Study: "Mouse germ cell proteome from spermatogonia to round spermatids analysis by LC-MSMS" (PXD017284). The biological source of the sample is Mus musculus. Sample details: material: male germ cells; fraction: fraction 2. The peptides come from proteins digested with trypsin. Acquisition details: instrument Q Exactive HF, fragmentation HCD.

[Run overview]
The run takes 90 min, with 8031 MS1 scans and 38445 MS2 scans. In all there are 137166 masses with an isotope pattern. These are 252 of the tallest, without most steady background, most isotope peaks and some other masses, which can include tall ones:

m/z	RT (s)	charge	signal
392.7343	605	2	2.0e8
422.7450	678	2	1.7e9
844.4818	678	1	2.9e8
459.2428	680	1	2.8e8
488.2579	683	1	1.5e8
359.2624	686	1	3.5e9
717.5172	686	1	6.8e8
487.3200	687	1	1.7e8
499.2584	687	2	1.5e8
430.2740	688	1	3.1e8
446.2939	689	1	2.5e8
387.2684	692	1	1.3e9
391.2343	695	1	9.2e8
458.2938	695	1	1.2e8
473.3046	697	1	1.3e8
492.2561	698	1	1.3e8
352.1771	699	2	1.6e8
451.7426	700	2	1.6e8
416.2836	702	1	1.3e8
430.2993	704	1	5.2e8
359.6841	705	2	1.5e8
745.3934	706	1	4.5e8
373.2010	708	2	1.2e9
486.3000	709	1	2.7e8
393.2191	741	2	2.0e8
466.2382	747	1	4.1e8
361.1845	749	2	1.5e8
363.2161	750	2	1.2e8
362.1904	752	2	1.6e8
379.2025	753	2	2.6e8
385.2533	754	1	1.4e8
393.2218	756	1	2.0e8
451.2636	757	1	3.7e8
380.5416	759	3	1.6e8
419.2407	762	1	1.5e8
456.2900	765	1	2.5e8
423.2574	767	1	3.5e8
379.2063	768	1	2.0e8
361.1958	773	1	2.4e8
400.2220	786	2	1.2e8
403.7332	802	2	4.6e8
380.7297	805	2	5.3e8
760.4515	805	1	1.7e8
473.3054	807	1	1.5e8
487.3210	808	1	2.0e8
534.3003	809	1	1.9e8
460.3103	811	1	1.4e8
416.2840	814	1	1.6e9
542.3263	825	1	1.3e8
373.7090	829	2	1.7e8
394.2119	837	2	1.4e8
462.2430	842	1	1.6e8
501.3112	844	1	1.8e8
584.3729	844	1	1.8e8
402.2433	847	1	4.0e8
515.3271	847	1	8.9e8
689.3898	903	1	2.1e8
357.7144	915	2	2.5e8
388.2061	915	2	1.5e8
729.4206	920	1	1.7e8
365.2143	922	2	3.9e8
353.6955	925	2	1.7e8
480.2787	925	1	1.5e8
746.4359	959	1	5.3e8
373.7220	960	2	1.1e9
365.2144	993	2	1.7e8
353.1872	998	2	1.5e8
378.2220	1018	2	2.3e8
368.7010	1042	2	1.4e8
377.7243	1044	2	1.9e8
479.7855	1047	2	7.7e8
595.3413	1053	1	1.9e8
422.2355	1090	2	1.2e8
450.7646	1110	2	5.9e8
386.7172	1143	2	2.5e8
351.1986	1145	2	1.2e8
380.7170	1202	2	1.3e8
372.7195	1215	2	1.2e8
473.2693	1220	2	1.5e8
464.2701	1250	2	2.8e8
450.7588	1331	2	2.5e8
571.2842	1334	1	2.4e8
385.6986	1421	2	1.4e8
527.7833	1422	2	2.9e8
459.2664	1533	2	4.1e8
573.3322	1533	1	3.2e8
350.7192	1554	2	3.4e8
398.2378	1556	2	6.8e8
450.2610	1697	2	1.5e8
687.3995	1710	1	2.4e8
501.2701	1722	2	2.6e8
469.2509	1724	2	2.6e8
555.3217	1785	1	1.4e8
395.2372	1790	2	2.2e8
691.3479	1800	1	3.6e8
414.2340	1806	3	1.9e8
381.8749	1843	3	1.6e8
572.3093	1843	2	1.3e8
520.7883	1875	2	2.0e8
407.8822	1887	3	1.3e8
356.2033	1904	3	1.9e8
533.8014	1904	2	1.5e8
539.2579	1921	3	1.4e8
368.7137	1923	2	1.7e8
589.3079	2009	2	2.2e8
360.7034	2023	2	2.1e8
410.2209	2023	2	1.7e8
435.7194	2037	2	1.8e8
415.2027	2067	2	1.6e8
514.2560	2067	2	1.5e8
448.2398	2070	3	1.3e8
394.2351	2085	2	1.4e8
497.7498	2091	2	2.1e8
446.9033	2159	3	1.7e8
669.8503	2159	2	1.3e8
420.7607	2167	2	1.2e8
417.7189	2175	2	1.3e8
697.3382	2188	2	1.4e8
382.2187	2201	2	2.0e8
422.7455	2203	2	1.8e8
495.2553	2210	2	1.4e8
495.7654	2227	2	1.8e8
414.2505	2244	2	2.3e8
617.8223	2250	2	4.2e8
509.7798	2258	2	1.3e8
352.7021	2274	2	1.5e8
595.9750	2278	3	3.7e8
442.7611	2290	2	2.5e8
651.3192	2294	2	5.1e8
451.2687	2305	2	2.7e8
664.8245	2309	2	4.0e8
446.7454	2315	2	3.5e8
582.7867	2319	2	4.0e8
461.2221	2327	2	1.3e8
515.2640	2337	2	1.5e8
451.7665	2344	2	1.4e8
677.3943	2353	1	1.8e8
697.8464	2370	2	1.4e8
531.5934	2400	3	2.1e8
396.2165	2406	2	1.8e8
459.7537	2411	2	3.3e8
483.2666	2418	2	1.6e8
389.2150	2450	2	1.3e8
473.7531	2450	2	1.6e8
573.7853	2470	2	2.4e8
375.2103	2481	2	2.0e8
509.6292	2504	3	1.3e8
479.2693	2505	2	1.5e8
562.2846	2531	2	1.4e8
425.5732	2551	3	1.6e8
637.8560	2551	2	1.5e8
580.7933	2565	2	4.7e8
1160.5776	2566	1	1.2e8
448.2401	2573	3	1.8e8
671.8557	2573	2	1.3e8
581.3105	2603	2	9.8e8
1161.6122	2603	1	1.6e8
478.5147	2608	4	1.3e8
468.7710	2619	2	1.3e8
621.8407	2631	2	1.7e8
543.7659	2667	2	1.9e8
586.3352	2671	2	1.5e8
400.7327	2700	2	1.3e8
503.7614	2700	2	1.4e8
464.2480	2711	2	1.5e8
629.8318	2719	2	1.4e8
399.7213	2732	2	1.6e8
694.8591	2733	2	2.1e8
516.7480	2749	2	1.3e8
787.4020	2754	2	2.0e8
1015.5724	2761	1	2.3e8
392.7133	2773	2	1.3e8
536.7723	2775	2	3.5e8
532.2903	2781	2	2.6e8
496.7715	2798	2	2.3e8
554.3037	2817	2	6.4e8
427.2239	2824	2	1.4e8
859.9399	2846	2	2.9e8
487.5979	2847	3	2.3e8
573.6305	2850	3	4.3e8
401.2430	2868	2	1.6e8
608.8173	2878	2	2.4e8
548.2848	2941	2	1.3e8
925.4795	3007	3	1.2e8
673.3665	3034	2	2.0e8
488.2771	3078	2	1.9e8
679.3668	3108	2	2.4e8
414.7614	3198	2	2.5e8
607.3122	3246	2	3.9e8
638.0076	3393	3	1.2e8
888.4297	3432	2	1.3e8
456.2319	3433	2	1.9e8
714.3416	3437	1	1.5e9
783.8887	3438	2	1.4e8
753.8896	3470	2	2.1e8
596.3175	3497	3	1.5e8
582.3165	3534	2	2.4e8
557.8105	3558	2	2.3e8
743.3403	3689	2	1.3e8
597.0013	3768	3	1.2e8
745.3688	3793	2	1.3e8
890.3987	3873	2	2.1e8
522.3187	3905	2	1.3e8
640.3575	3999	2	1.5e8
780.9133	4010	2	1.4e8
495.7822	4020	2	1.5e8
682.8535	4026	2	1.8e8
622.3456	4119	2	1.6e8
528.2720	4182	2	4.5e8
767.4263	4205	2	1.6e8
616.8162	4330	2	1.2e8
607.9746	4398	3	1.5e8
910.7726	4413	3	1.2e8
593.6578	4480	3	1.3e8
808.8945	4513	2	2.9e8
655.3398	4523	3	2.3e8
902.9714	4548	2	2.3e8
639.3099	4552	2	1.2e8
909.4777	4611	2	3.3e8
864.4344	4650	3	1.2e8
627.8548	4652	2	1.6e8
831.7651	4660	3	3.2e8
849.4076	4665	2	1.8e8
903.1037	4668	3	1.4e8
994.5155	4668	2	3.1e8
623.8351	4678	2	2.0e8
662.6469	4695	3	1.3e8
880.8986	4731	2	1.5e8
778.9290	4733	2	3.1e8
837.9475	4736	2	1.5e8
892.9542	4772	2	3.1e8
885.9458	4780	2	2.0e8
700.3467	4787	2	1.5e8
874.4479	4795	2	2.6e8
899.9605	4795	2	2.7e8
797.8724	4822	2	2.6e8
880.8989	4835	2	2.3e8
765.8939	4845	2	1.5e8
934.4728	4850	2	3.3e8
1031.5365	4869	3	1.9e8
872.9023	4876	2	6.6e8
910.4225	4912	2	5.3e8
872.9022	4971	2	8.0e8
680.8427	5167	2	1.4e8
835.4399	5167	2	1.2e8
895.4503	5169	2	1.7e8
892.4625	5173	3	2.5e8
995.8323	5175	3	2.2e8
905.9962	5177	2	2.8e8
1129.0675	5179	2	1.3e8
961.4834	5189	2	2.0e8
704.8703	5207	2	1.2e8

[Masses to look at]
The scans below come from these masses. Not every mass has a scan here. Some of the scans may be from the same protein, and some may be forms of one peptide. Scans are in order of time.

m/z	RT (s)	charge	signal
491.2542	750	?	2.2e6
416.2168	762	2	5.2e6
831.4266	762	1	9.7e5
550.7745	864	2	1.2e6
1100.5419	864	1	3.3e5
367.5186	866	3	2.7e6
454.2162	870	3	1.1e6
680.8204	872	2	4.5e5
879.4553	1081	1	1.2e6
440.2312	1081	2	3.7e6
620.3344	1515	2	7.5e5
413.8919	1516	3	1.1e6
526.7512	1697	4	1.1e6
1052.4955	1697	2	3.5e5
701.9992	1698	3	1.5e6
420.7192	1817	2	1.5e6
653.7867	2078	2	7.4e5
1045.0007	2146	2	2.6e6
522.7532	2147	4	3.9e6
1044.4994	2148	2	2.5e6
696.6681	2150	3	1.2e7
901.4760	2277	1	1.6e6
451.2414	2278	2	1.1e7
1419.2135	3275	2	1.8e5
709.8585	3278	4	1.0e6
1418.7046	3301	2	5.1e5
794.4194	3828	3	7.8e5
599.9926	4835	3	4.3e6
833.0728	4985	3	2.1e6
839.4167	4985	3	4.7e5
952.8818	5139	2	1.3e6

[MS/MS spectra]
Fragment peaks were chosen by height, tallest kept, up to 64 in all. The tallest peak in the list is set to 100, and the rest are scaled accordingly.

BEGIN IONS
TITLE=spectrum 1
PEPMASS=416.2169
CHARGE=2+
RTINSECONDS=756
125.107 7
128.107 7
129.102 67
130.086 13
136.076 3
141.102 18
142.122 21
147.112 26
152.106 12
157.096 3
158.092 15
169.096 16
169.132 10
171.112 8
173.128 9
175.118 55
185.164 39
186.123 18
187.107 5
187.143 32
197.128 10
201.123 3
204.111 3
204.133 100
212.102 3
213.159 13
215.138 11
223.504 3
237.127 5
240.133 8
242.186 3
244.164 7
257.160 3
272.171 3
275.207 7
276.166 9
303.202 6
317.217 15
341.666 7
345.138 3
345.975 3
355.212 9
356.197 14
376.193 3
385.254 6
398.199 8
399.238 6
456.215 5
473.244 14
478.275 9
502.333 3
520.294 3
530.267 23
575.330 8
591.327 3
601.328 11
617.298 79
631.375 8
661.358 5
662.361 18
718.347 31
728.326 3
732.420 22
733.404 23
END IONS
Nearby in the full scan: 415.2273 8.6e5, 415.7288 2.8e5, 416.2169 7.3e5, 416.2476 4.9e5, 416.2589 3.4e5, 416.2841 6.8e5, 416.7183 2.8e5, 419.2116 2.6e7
Candidates, best first:
#1 LTSGPNSR (prob. 99%)
From: Sal-like protein 4 (Sall4, Q8BX22)
Peak identities:
y1: 175.118
y3: 376.193
y4: 473.244
y4(2+): 237.127
y5: 530.267
y6: 617.298
y7: 718.347
b2: 215.138
y1-17: 158.092
y4-17: 456.215
b2-18: 197.128
a2: 187.143

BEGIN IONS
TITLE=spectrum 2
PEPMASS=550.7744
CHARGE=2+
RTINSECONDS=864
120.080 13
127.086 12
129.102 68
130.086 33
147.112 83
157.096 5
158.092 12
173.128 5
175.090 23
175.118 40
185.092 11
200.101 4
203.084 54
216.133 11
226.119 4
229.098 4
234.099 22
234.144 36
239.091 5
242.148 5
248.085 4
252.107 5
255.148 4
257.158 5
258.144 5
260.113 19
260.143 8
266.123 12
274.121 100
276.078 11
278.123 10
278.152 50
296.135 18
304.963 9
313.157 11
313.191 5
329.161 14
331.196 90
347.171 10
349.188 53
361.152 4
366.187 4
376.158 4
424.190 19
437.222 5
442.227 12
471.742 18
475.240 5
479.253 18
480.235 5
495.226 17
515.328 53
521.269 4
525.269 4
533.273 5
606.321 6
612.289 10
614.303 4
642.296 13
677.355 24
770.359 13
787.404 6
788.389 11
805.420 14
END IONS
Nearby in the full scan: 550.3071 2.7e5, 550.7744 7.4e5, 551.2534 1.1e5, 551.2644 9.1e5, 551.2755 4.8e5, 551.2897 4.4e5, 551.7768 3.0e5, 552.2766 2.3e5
Candidates, best first:
#1 GTHQAFQPSK (prob. 99%)
From: Ubiquitin carboxyl-terminal hydrolase 19 (Usp19, Q3UJD6)
Peak identities:
y1: 147.112
y2: 234.144
y3: 331.196
y5: 606.321
y6: 677.355
y7: 805.420
y8(2+): 471.742
b3: 296.135
b4: 424.190
b5: 495.226
b6: 642.296
b7: 770.359
y1-18: 129.102
y1-17: 130.086
y2-18: 216.133
y3-18: 313.191
y4-17: 442.227
y7-18: 787.404
y7-17: 788.389
b3-18: 278.123
a6: 614.303
internal-QAF: 347.171
imm. F: 120.080

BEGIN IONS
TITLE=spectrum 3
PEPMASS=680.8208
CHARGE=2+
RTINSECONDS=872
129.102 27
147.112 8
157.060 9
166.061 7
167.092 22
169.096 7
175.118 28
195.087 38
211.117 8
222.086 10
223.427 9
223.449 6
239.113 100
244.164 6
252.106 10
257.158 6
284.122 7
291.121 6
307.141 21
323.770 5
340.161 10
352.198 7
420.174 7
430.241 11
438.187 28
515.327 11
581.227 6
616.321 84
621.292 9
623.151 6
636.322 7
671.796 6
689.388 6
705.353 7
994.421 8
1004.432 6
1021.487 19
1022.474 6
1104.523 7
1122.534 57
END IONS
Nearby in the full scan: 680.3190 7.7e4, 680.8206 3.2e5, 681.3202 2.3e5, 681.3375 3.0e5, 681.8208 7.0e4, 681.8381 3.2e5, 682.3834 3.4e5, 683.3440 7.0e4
Candidates, best first:
#1 THTGERPFQC[+57.0215]K (prob. 90%)
From: Sal-like protein 4 (Sall4, Q8BX22)
Peak identities:
y1: 147.112
y2: 307.141
y8: 1021.487
y9: 1122.534
b2: 239.113
b3: 340.161
y1-18: 129.102
y9-18: 1104.523
y10-18(2+): 621.292
a2: 211.117

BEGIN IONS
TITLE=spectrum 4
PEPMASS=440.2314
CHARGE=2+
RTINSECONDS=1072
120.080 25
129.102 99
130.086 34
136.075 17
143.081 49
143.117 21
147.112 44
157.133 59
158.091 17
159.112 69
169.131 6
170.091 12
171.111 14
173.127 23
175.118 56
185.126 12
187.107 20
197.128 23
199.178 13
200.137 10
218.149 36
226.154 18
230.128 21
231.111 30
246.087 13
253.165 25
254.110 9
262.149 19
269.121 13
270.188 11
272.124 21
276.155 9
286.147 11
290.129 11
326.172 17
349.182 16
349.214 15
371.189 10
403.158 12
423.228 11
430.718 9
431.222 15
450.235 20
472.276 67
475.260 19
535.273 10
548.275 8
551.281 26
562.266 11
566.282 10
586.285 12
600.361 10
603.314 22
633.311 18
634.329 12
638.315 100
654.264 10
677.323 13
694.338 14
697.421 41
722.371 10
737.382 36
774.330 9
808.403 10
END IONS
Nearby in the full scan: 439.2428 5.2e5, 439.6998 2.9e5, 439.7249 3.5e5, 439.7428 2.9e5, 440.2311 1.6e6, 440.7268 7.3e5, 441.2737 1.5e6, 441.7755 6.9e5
Candidates, best first:
#1 AAVSTTMAK (prob. 99%)
From: Fanconi anemia group I protein homolog (Fanci, Q8K368)
Peak identities:
y1: 147.112
y2: 218.149
y4: 450.235
y5: 551.281
y6: 638.315
y7: 737.382
b2: 143.081
y1-18: 129.102
y1-17: 130.086
y2-18: 200.137
precursor-18(2+): 431.222

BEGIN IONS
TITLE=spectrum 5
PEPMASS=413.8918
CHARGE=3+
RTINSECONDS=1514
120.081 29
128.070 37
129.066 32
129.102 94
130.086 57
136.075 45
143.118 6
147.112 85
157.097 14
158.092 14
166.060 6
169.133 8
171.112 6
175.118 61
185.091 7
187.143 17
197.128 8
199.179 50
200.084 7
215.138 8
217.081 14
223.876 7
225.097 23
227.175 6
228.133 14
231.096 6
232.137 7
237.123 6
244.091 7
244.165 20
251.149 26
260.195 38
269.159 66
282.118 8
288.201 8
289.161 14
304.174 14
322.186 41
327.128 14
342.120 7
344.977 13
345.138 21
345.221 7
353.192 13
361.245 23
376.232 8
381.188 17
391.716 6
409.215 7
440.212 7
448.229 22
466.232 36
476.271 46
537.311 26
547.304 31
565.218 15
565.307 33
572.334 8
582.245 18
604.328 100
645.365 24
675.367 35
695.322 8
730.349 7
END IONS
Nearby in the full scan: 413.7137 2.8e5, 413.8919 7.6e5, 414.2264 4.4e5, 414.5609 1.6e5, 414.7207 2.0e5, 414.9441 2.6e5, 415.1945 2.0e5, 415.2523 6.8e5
Candidates, best first:
#1 ALHSGVAGADTLK (prob. 99%)
From: Sal-like protein 4 (Sall4, Q8BX22)
Peak identities:
y1: 147.112
y2: 260.195
y3: 361.245
y4: 476.271
y5: 547.304
y6: 604.328
y7: 675.367
b3: 322.186
b4: 409.215
b5: 466.232
b6: 565.307
b10(2+): 440.212
y1-18: 129.102
y1-17: 130.086
b3-18: 304.174
b5-18: 448.229
a6: 537.311
internal-GVA: 228.133
internal-GAD: 244.091
internal-HSG: 282.118
internal-GADT: 345.138
internal-HSGV: 381.188

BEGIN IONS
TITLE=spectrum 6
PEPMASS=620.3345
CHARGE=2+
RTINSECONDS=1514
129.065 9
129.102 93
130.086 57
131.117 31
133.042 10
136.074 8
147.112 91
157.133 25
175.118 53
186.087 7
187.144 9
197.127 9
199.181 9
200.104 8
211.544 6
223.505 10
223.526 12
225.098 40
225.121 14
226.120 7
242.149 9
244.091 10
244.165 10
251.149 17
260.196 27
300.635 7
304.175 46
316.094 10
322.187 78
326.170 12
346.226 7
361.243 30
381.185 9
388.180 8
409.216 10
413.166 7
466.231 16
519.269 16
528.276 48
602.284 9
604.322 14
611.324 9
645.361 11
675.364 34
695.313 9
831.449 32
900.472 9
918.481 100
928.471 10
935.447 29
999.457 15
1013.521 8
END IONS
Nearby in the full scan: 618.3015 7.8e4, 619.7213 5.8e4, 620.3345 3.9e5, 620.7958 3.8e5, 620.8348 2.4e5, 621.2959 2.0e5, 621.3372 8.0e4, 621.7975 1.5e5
The same neutral mass as scan 5, at another charge and at about the same time. Shared peaks include that scan's b3, b4, b5, y1, y2, y3, y6 and y7.
Candidates, best first:
#1 ALHSGVAGADTLK (prob. 99%)
From: Sal-like protein 4 (Sall4, Q8BX22)
Peak identities:
y1: 147.112
y2: 260.196
y3: 361.243
y6: 604.322
y7: 675.364
y9: 831.449
y10: 918.481
y11(2+): 528.276
b3: 322.187
b4: 409.216
b5: 466.231
y1-18: 129.102
y1-17: 130.086
y10-18: 900.472
y11-18(2+): 519.269
b3-18: 304.175
a2: 157.133
precursor-18(2+): 611.324
internal-AG: 129.065
internal-HS: 225.098
internal-GAD: 244.091
internal-LH: 251.149
internal-HSGV: 381.185

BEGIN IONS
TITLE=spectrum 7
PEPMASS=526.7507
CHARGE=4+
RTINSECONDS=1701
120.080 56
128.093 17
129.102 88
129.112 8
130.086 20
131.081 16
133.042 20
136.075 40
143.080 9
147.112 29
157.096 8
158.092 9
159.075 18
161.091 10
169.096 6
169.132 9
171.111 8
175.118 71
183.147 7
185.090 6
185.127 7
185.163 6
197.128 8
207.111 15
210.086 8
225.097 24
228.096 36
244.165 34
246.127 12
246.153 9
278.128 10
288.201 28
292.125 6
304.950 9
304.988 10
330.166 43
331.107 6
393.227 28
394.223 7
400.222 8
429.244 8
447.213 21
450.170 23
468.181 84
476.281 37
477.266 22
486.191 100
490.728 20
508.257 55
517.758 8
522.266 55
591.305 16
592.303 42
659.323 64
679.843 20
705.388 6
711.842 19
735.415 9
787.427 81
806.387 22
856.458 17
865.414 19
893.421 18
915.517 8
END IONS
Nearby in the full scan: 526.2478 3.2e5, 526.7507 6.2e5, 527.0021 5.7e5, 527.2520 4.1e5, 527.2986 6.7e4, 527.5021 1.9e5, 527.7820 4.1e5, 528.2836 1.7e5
Candidates, best first:
#1 HSSSSPVSGTM[+15.9949]DKPVDLSTR (prob. 90%)
From: E3 SUMO-protein ligase RanBP2 (Ranbp2, Q9ERU9)
Peak identities:
y1: 175.118
y4: 476.281
y5: 591.305
y7: 787.427
y7(2+): 394.223
y8: 915.517
y13(2+): 711.842
b2: 225.097
b5: 486.191
b6(2+): 292.125
y1-17: 158.092
y12-18(2+): 659.323
y13-64(2+): 679.843
b5-18: 468.181
imm. R: 129.112
Looks chimeric with: STC[+57.0215]IYGGAPK/2 at m/z 527.25, with y1 147.112, y2 244.165, y5 429.244, y6 592.303, y7 705.388, y8 865.414

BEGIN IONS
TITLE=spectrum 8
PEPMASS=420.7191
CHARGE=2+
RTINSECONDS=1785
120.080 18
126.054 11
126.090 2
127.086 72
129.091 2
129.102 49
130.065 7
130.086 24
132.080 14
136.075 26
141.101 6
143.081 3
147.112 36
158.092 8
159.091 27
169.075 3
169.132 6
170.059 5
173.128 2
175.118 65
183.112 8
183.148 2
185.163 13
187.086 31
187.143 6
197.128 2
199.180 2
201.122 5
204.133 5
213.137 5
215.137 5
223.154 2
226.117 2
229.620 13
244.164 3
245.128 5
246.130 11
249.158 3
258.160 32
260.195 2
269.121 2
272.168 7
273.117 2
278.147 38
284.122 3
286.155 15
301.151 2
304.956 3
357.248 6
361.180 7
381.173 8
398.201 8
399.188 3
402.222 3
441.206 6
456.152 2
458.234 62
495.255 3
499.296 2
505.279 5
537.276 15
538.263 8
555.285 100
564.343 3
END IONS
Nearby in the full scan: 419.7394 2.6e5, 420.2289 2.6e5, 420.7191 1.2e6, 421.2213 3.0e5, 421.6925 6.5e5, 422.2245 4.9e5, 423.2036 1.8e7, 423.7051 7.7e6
Candidates, best first:
#1 VWPPADR (prob. 90%)
From: Ubiquitin carboxyl-terminal hydrolase 19 (Usp19, Q3UJD6)
Peak identities:
y1: 175.118
y3: 361.180
y4: 458.234
y4(2+): 229.620
y5: 555.285
y5(2+): 278.147
b2: 286.155
y1-17: 158.092
y2-17: 273.117
y4-17: 441.206
y5-18: 537.276
y5-17: 538.263
a2: 258.160
internal-PAD: 284.122
internal-PPAD: 381.173
imm. W: 159.091

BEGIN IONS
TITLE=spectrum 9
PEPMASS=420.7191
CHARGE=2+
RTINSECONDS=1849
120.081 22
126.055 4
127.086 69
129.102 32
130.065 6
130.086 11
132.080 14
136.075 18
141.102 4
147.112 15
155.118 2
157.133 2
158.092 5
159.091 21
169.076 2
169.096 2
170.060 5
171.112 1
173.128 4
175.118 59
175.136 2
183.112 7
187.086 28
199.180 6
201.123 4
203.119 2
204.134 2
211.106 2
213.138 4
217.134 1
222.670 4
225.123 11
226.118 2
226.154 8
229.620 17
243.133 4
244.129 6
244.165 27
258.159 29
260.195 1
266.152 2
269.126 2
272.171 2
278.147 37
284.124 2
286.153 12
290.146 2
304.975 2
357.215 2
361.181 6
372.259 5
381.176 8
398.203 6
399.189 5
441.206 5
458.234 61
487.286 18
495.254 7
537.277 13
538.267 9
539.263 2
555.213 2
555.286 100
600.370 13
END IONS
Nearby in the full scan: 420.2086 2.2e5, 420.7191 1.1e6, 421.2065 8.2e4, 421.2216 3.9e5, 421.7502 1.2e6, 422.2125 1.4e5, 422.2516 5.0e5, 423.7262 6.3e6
Same precursor as scan 8. Shared peaks include that scan's b2, y1, y3, y4, y4(2+), y5 and y5(2+).
Candidates, best first:
#1 VWPPADR (prob. 98%)
From: Ubiquitin carboxyl-terminal hydrolase 19 (Usp19, Q3UJD6)
Peak identities:
y1: 175.118
y2: 290.146
y3: 361.181
y4: 458.234
y4(2+): 229.620
y5: 555.286
y5(2+): 278.147
b2: 286.153
y1-17: 158.092
y4-17: 441.206
y5-18: 537.277
a2: 258.159
internal-PA-28: 141.102
internal-PA: 169.096
internal-PAD: 284.124
internal-PPAD: 381.176
imm. W: 159.091

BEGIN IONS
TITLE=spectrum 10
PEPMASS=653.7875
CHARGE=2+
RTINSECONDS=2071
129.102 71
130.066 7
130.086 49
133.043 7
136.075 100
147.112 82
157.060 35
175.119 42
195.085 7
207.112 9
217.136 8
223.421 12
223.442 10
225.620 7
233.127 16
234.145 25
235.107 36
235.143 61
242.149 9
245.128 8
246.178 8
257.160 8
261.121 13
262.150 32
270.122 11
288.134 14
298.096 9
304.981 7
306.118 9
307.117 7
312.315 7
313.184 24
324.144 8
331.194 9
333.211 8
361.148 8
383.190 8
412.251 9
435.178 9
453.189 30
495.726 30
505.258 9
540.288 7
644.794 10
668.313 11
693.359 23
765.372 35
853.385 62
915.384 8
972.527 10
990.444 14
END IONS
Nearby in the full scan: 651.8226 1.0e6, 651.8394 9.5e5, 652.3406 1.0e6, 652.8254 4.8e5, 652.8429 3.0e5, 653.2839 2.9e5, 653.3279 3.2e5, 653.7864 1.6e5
Candidates, best first:
#1 EWHC[+57.0215]SLC[+57.0215]SVK picked at isotope +1 (prob. 99%)
From: E3 SUMO-protein ligase RanBP2 (Ranbp2, Q9ERU9)
Peak identities:
y1: 147.112
y2: 246.178
y3: 333.211
y6: 693.359
y7: 853.385
y8: 990.444
y8(2+): 495.726
b3: 453.189
y1-18: 129.102
y1-17: 130.086
b3-18: 435.178
a2: 288.134
imm. C(cam): 133.043

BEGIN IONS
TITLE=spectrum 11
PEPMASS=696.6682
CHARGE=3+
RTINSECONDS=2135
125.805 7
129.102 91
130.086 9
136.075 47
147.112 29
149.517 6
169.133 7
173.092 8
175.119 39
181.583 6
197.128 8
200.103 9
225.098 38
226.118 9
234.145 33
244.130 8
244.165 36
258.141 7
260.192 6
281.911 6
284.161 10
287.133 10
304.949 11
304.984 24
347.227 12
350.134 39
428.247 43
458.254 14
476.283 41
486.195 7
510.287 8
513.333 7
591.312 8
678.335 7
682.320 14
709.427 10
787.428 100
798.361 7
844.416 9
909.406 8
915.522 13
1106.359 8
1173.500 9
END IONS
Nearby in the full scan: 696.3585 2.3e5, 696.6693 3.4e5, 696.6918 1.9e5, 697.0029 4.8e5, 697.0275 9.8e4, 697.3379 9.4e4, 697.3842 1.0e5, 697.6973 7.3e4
Relative to scan 7, this peptide measures about 15.99 Da lighter. Shared peaks include that scan's b2, b5, y1, y4, y5, y7 and y8.
Candidates, best first:
#1 HSSSSPVSGTMDKPVDLSTR (prob. 90%)
From: E3 SUMO-protein ligase RanBP2 (Ranbp2, Q9ERU9)
Peak identities:
y1: 175.119
y4: 476.283
y5: 591.312
y7: 787.428
y8: 915.522
b2: 225.098
b5: 486.195
b7: 682.320
b12: 1173.500
b10-18: 909.406
b16-17(2+): 798.361
internal-VSG-18: 226.118
internal-VSG: 244.130
internal-SPV: 284.161

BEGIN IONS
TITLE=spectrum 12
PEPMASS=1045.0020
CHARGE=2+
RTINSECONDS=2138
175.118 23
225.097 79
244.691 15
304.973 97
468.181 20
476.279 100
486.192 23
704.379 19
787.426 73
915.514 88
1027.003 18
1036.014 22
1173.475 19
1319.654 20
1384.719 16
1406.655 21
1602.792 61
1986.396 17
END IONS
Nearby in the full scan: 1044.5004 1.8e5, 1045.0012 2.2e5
Candidates, best first:
#1 HSSSSPVSGTMDKPVDLSTR picked at isotope +1 (prob. 90%)
From: E3 SUMO-protein ligase RanBP2 (Ranbp2, Q9ERU9)
Peak identities:
y1: 175.118
y4: 476.279
y7: 787.426
y8: 915.514
y12: 1319.654
y15: 1602.792
b2: 225.097
b5: 486.192
b12: 1173.475
b5-18: 468.181

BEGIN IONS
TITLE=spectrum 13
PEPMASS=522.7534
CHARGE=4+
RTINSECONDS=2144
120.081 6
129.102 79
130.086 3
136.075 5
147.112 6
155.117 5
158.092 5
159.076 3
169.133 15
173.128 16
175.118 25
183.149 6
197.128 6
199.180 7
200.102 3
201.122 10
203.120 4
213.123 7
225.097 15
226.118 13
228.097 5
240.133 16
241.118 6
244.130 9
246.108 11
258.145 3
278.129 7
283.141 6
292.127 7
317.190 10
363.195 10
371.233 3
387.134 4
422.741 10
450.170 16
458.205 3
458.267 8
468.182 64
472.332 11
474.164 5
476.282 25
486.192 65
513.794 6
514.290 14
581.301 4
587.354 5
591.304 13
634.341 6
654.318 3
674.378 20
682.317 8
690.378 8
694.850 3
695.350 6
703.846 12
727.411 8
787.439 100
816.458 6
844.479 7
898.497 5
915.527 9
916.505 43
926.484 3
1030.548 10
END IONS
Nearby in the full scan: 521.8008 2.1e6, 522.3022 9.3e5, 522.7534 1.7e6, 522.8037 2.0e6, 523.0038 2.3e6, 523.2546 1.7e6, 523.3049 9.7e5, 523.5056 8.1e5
Same neutral mass as scan 11, at another charge and at about the same time. Recurring here: that scan's b2, b5, b7, y1, y4, y5, y7 and y8.
Candidates, best first:
#1 HSSSSPVSGTMDKPVDLSTR (prob. 99%)
From: E3 SUMO-protein ligase RanBP2 (Ranbp2, Q9ERU9)
Peak identities:
y1: 175.118
y3: 363.195
y4: 476.282
y5: 591.304
y6: 690.378
y7: 787.439
y8: 915.527
y8(2+): 458.267
y9: 1030.548
y10(2+): 581.301
y13(2+): 703.846
b2: 225.097
b5: 486.192
b6(2+): 292.127
b7: 682.317
y1-17: 158.092
y8-17: 898.497
y13-18(2+): 694.850
y13-17(2+): 695.350
b5-18: 468.182
a7: 654.318
internal-GT: 159.076
internal-PV-28: 169.133
internal-LS-28: 173.128
internal-PV: 197.128
internal-LS: 201.122
internal-SGT-18: 228.097
internal-DK: 244.130
internal-SGT: 246.108

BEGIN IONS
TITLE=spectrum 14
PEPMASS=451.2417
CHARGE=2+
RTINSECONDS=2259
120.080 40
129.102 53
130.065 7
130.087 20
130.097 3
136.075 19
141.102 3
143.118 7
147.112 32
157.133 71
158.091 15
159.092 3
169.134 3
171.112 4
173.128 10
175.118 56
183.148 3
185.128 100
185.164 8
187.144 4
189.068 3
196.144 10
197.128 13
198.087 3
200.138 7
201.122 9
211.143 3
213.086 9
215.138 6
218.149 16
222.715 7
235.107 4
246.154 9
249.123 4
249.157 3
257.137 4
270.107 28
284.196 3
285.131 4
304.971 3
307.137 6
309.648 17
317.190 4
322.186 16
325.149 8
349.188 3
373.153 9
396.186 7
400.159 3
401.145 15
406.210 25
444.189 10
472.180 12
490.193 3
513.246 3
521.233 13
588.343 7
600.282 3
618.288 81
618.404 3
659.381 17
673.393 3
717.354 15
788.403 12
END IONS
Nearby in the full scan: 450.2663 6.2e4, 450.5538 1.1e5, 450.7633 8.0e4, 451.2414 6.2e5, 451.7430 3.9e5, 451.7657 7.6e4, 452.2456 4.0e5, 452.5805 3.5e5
Candidates, best first:
#1 LAVPDGMAK (prob. 99%)
From: Sal-like protein 4 (Sall4, Q8BX22)
Peak identities:
y1: 147.112
y2: 218.149
y3: 349.188
y4: 406.210
y5: 521.233
y6: 618.288
y6(2+): 309.648
y7: 717.354
y8: 788.403
b2: 185.128
b3: 284.196
y1-18: 129.102
y1-17: 130.087
y2-18: 200.138
y2-17: 201.122
y6-18: 600.282
a2: 157.133
internal-AV-28: 143.118
internal-VP-28: 169.134
internal-AV: 171.112
internal-GM: 189.068
internal-VP: 197.128
internal-PD: 213.086
internal-PDG: 270.107
internal-PDGM: 401.145
internal-PDGMA: 472.180

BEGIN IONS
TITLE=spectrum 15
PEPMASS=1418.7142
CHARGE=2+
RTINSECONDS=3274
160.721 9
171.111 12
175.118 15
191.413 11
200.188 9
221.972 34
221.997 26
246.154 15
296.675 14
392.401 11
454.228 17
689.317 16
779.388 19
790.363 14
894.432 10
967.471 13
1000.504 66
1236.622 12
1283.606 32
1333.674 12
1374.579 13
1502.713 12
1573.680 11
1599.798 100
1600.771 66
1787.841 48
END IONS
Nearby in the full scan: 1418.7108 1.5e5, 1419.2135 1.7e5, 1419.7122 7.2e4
Candidates, best first:
#1 VAVPTGPTPLDSTPPGGGPHPLTGQEEAR picked at isotope +1 (prob. 90%)
From: Ubiquitin carboxyl-terminal hydrolase 19 (Usp19, Q3UJD6)
Peak identities:
y1: 175.118
y2: 246.154
y6: 689.317
y7: 790.363
y9: 1000.504
y15: 1502.713
y16: 1599.798
y18: 1787.841
y18(2+): 894.432
y26(2+): 1283.606
b2: 171.111
b13: 1236.622
b14: 1333.674
internal-PTGPT: 454.228

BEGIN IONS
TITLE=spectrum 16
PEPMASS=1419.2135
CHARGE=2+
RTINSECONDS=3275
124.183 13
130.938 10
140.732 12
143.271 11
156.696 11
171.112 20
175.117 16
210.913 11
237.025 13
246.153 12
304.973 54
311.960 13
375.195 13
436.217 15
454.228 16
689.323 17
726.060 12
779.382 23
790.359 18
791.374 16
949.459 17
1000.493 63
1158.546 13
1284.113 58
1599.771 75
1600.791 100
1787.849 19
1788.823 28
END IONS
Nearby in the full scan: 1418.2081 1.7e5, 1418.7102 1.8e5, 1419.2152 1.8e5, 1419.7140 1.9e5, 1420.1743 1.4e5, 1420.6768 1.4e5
Candidates, best first:
#1 VAVPTGPTPLDSTPPGGGPHPLTGQEEAR picked at isotope +2 (prob. 90%)
From: Ubiquitin carboxyl-terminal hydrolase 19 (Usp19, Q3UJD6)
Peak identities:
y1: 175.117
y2: 246.153
y3: 375.195
y7: 790.359
y9: 1000.493
y16: 1599.771
y18: 1787.849
b2: 171.112
internal-PTGPT: 454.228

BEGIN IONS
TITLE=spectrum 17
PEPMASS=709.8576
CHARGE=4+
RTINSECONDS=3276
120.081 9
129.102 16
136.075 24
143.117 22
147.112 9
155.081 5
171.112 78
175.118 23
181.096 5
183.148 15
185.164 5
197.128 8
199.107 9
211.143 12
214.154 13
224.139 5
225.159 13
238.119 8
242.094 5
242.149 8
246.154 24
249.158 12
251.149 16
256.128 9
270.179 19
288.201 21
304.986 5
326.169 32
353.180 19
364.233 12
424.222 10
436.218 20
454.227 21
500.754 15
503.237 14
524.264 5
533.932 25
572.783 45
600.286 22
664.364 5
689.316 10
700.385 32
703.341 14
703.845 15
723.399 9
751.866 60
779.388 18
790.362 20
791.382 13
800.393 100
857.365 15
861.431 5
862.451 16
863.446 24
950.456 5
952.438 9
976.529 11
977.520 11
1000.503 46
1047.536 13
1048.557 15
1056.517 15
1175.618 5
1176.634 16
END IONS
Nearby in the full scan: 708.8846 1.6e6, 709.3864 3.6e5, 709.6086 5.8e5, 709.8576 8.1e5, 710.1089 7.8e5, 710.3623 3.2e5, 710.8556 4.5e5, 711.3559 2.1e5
Candidates, best first:
#1 VAVPTGPTPLDSTPPGGGPHPLTGQEEAR picked at isotope +1 (prob. 90%)
From: Ubiquitin carboxyl-terminal hydrolase 19 (Usp19, Q3UJD6)
Peak identities:
y1: 175.118
y2: 246.154
y6: 689.316
y7: 790.362
y9: 1000.503
y9(2+): 500.754
y14(2+): 703.341
y15(2+): 751.866
y16(2+): 800.393
y16(3+): 533.932
b2: 171.112
b3: 270.179
b8: 723.399
b11: 1048.557
y16-18(2+): 791.382
a2: 143.117
internal-GP: 155.081
internal-PT-18: 181.096
internal-PL-28: 183.148
internal-VP: 197.128
internal-PT: 199.107
internal-PL: 211.143
internal-PTG-18: 238.119
internal-PTG: 256.128
internal-PLD: 326.169
internal-PTGP: 353.180
internal-PTGPT: 454.227
internal-PGGGPH: 503.237
internal-PTPLD: 524.264
y14(2+)+i: 703.845

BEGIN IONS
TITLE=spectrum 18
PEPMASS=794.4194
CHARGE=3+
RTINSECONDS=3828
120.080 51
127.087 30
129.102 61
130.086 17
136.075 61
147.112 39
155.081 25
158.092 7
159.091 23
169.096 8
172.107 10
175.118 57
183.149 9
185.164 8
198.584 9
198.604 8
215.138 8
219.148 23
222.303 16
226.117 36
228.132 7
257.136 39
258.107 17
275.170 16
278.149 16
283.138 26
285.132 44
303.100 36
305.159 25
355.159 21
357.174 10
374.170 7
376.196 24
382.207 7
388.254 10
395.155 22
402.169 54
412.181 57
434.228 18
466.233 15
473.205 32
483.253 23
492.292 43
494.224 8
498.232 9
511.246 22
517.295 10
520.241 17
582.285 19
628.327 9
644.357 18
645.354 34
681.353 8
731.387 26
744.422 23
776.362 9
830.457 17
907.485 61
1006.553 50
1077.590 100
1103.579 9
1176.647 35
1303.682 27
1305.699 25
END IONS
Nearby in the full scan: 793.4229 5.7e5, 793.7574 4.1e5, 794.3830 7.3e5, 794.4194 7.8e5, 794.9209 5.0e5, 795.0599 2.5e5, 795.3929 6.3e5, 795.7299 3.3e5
Candidates, best first: unidentified

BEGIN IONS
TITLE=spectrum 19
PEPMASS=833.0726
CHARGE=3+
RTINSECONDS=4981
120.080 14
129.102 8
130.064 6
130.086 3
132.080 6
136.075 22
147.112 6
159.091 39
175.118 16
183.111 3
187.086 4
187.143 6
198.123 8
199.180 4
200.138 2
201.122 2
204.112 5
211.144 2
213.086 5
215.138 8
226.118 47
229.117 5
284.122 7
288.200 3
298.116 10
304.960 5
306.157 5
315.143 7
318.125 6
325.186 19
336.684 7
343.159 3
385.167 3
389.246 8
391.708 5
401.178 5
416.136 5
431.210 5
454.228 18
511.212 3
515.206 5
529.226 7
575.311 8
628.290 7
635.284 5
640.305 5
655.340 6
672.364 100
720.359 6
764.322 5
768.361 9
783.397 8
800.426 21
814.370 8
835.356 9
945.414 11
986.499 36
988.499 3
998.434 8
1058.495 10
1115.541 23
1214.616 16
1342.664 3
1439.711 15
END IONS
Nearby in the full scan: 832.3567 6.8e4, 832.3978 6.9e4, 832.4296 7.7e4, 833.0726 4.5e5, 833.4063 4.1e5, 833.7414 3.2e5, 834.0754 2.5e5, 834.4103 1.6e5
Candidates, best first:
#1 LGDQDVWMLPQVEWQPGETLR (prob. 99%)
From: Large ribosomal subunit protein mL46 (Mrpl46, Q9EQI8)
Peak identities:
y1: 175.118
y2: 288.200
y3: 389.246
y5: 575.311
y6: 672.364
y6(2+): 336.684
y7: 800.426
y8: 986.499
y9: 1115.541
y10: 1214.616
y11: 1342.664
y12: 1439.711
y12(2+): 720.359
b5: 529.226
b6: 628.290
b7: 814.370
b8: 945.414
b9: 1058.495
y6-17: 655.340
y7-17: 783.397
y7-18(2+): 391.708
b5-18: 511.212
internal-TL-28: 187.143
internal-PQ-28: 198.123
internal-VE-28: 201.122
internal-LP: 211.144
internal-TL: 215.138
internal-PQ: 226.118
internal-VE: 229.117
internal-PGE: 284.122
internal-WQ: 315.143
internal-WM: 318.125
internal-PQV: 325.186
internal-QDV: 343.159
internal-PGET: 385.167
internal-DVW: 401.178
internal-GDQD: 416.136
internal-WML: 431.210
internal-PQVE: 454.228
internal-PQVEW: 640.305
internal-PQVEWQ: 768.361
imm. W: 159.091

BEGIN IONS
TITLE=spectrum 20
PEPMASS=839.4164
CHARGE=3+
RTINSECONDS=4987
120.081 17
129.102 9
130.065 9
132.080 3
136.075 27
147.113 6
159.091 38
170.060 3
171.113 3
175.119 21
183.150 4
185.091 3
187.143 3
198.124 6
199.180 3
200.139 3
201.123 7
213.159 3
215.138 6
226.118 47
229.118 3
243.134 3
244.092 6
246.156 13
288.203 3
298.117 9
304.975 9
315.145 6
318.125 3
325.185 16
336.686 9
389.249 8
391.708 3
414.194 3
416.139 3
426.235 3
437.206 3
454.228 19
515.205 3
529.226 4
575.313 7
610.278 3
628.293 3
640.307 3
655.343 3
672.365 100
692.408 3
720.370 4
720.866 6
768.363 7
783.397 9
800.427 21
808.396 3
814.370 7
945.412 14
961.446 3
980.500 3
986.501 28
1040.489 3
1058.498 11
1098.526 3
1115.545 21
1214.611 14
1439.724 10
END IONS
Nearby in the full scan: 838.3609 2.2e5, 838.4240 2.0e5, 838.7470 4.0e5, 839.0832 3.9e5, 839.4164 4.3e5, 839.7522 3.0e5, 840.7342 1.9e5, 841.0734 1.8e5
Candidates, best first:
#1 LGDQDVWM[+15.9949]LPQVEWQPGETLR picked at isotope +3 (prob. 65%)
#2 LGDQDVWMLP[+15.9949]QVEWQPGETLR picked at isotope +3 (prob. 25%)
The fragments leave the site open.
From: Large ribosomal subunit protein mL46 (Mrpl46, Q9EQI8)
Peak identities (top candidate):
y1: 175.119
y2: 288.203
y3: 389.249
y5: 575.313
y6: 672.365
y6(2+): 336.686
y7: 800.427
y8: 986.501
y9: 1115.545
y10: 1214.611
y12: 1439.724
y12(2+): 720.370
b2: 171.113
b4: 414.194
b5: 529.226
b6: 628.293
b7: 814.370
y6-17: 655.343
y7-17: 783.397
y7-18(2+): 391.708
y9-17: 1098.526
b6-18: 610.278
internal-TL-28: 187.143
internal-PQ-28: 198.124
internal-VE-28: 201.123
internal-TL: 215.138
internal-PQ: 226.118
internal-VE: 229.118
internal-DQ: 244.092
internal-WQ: 315.145
internal-PQV: 325.185
internal-GDQD: 416.139
internal-PQVE: 454.228
internal-PQVEW: 640.307
internal-PQVEWQ: 768.363
imm. W: 159.091
y12(2+)+i: 720.866

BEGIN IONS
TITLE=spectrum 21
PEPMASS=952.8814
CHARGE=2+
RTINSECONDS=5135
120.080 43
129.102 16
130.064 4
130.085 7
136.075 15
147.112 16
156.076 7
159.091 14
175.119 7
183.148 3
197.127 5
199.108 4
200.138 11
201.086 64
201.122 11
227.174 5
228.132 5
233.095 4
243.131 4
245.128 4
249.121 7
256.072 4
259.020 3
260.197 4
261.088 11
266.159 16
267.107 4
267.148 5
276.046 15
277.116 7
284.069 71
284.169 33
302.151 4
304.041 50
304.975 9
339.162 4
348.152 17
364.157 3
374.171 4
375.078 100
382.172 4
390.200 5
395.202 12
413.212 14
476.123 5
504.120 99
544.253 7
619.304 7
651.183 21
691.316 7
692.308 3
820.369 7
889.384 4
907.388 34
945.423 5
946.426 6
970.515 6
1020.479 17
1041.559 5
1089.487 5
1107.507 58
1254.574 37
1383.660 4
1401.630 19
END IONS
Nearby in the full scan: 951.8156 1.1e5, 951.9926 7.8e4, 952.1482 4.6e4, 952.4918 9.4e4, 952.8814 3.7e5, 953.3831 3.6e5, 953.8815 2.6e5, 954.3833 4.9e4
Candidates, best first:
#1 C[+39.9949]C[+57.0215]AEFFSLSEFMEHK (prob. 90%)
From: Sal-like protein 4 (Sall4, Q8BX22)
Peak identities:
y1: 147.112
y2: 284.169
y3: 413.212
y4: 544.253
y5: 691.316
y6: 820.369
y7: 907.388
y8: 1020.479
y9: 1107.507
y10: 1254.574
y11: 1401.630
b2: 304.041
b3: 375.078
b4: 504.120
b5: 651.183
y1-18: 129.102
y1-17: 130.085
y2-18: 266.159
y2-17: 267.148
y3-18: 395.202
y7-18: 889.384
y9-18: 1089.487
a2: 276.046
a4: 476.123
internal-AE: 201.086
internal-SL: 201.122
internal-ME-28: 233.095
internal-EF-28: 249.121
internal-ME: 261.088
internal-EH: 267.107
internal-EF: 277.116
internal-AEF: 348.152
internal-FFS: 382.172
imm. F: 120.080

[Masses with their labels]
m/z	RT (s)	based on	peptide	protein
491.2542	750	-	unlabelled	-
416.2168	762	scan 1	LTSGPNSR	Sall4
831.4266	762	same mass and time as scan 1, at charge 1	LTSGPNSR	Sall4
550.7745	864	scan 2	GTHQAFQPSK	Usp19
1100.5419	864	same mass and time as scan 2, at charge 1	GTHQAFQPSK	Usp19
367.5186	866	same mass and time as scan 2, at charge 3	GTHQAFQPSK	Usp19
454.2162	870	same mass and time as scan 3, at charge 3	THTGERPFQC[+57.0215]K	Sall4
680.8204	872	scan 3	THTGERPFQC[+57.0215]K	Sall4
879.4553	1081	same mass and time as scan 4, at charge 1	AAVSTTMAK	Fanci
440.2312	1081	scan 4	AAVSTTMAK	Fanci
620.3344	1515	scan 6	ALHSGVAGADTLK	Sall4
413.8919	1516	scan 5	ALHSGVAGADTLK	Sall4
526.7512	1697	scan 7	HSSSSPVSGTM[+15.9949]DKPVDLSTR	Ranbp2
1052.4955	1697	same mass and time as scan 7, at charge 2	HSSSSPVSGTM[+15.9949]DKPVDLSTR	Ranbp2
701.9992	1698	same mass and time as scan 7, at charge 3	HSSSSPVSGTM[+15.9949]DKPVDLSTR	Ranbp2
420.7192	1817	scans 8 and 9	VWPPADR	Usp19
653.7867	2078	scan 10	EWHC[+57.0215]SLC[+57.0215]SVK picked at isotope +1	Ranbp2
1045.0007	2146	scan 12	HSSSSPVSGTMDKPVDLSTR picked at isotope +1	Ranbp2
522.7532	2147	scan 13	HSSSSPVSGTMDKPVDLSTR	Ranbp2
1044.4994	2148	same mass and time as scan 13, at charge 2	HSSSSPVSGTMDKPVDLSTR	Ranbp2
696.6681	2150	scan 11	HSSSSPVSGTMDKPVDLSTR	Ranbp2
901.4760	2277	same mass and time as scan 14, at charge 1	LAVPDGMAK	Sall4
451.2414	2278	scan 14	LAVPDGMAK	Sall4
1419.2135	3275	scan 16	VAVPTGPTPLDSTPPGGGPHPLTGQEEAR picked at isotope +2	Usp19
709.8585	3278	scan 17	VAVPTGPTPLDSTPPGGGPHPLTGQEEAR picked at isotope +1	Usp19
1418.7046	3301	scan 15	VAVPTGPTPLDSTPPGGGPHPLTGQEEAR picked at isotope +1	Usp19
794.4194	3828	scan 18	unlabelled	-
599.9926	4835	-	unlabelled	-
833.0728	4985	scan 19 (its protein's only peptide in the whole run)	LGDQDVWMLPQVEWQPGETLR	Mrpl46 (rests on one peptide)
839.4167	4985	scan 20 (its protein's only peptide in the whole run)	LGDQDVWM[+15.9949]LPQVEWQPGETLR picked at isotope +3 (site uncertain)	Mrpl46 (rests on one peptide)
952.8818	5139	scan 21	C[+39.9949]C[+57.0215]AEFFSLSEFMEHK	Sall4

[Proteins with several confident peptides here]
- Scans 1, 3, 5, 6, 14 and 21: 5 peptides of Sal-like protein 4 (Sall4, Q8BX22). These scans cover residues 73-87, 241-253, 496-503, 594-604 and 1044-1052 of its 1067 residues.
- Scans 2, 8, 9, 15, 16 and 17: 3 peptides of Ubiquitin carboxyl-terminal hydrolase 19 (Usp19, Q3UJD6). These scans cover residues 437-465, 602-611 and 971-977 of its 1360 residues.
- Scans 7, 10, 11, 12 and 13: 2 peptides of E3 SUMO-protein ligase RanBP2 (Ranbp2, Q9ERU9). These scans cover residues 1501-1510 and 2637-2656 of its 3053 residues.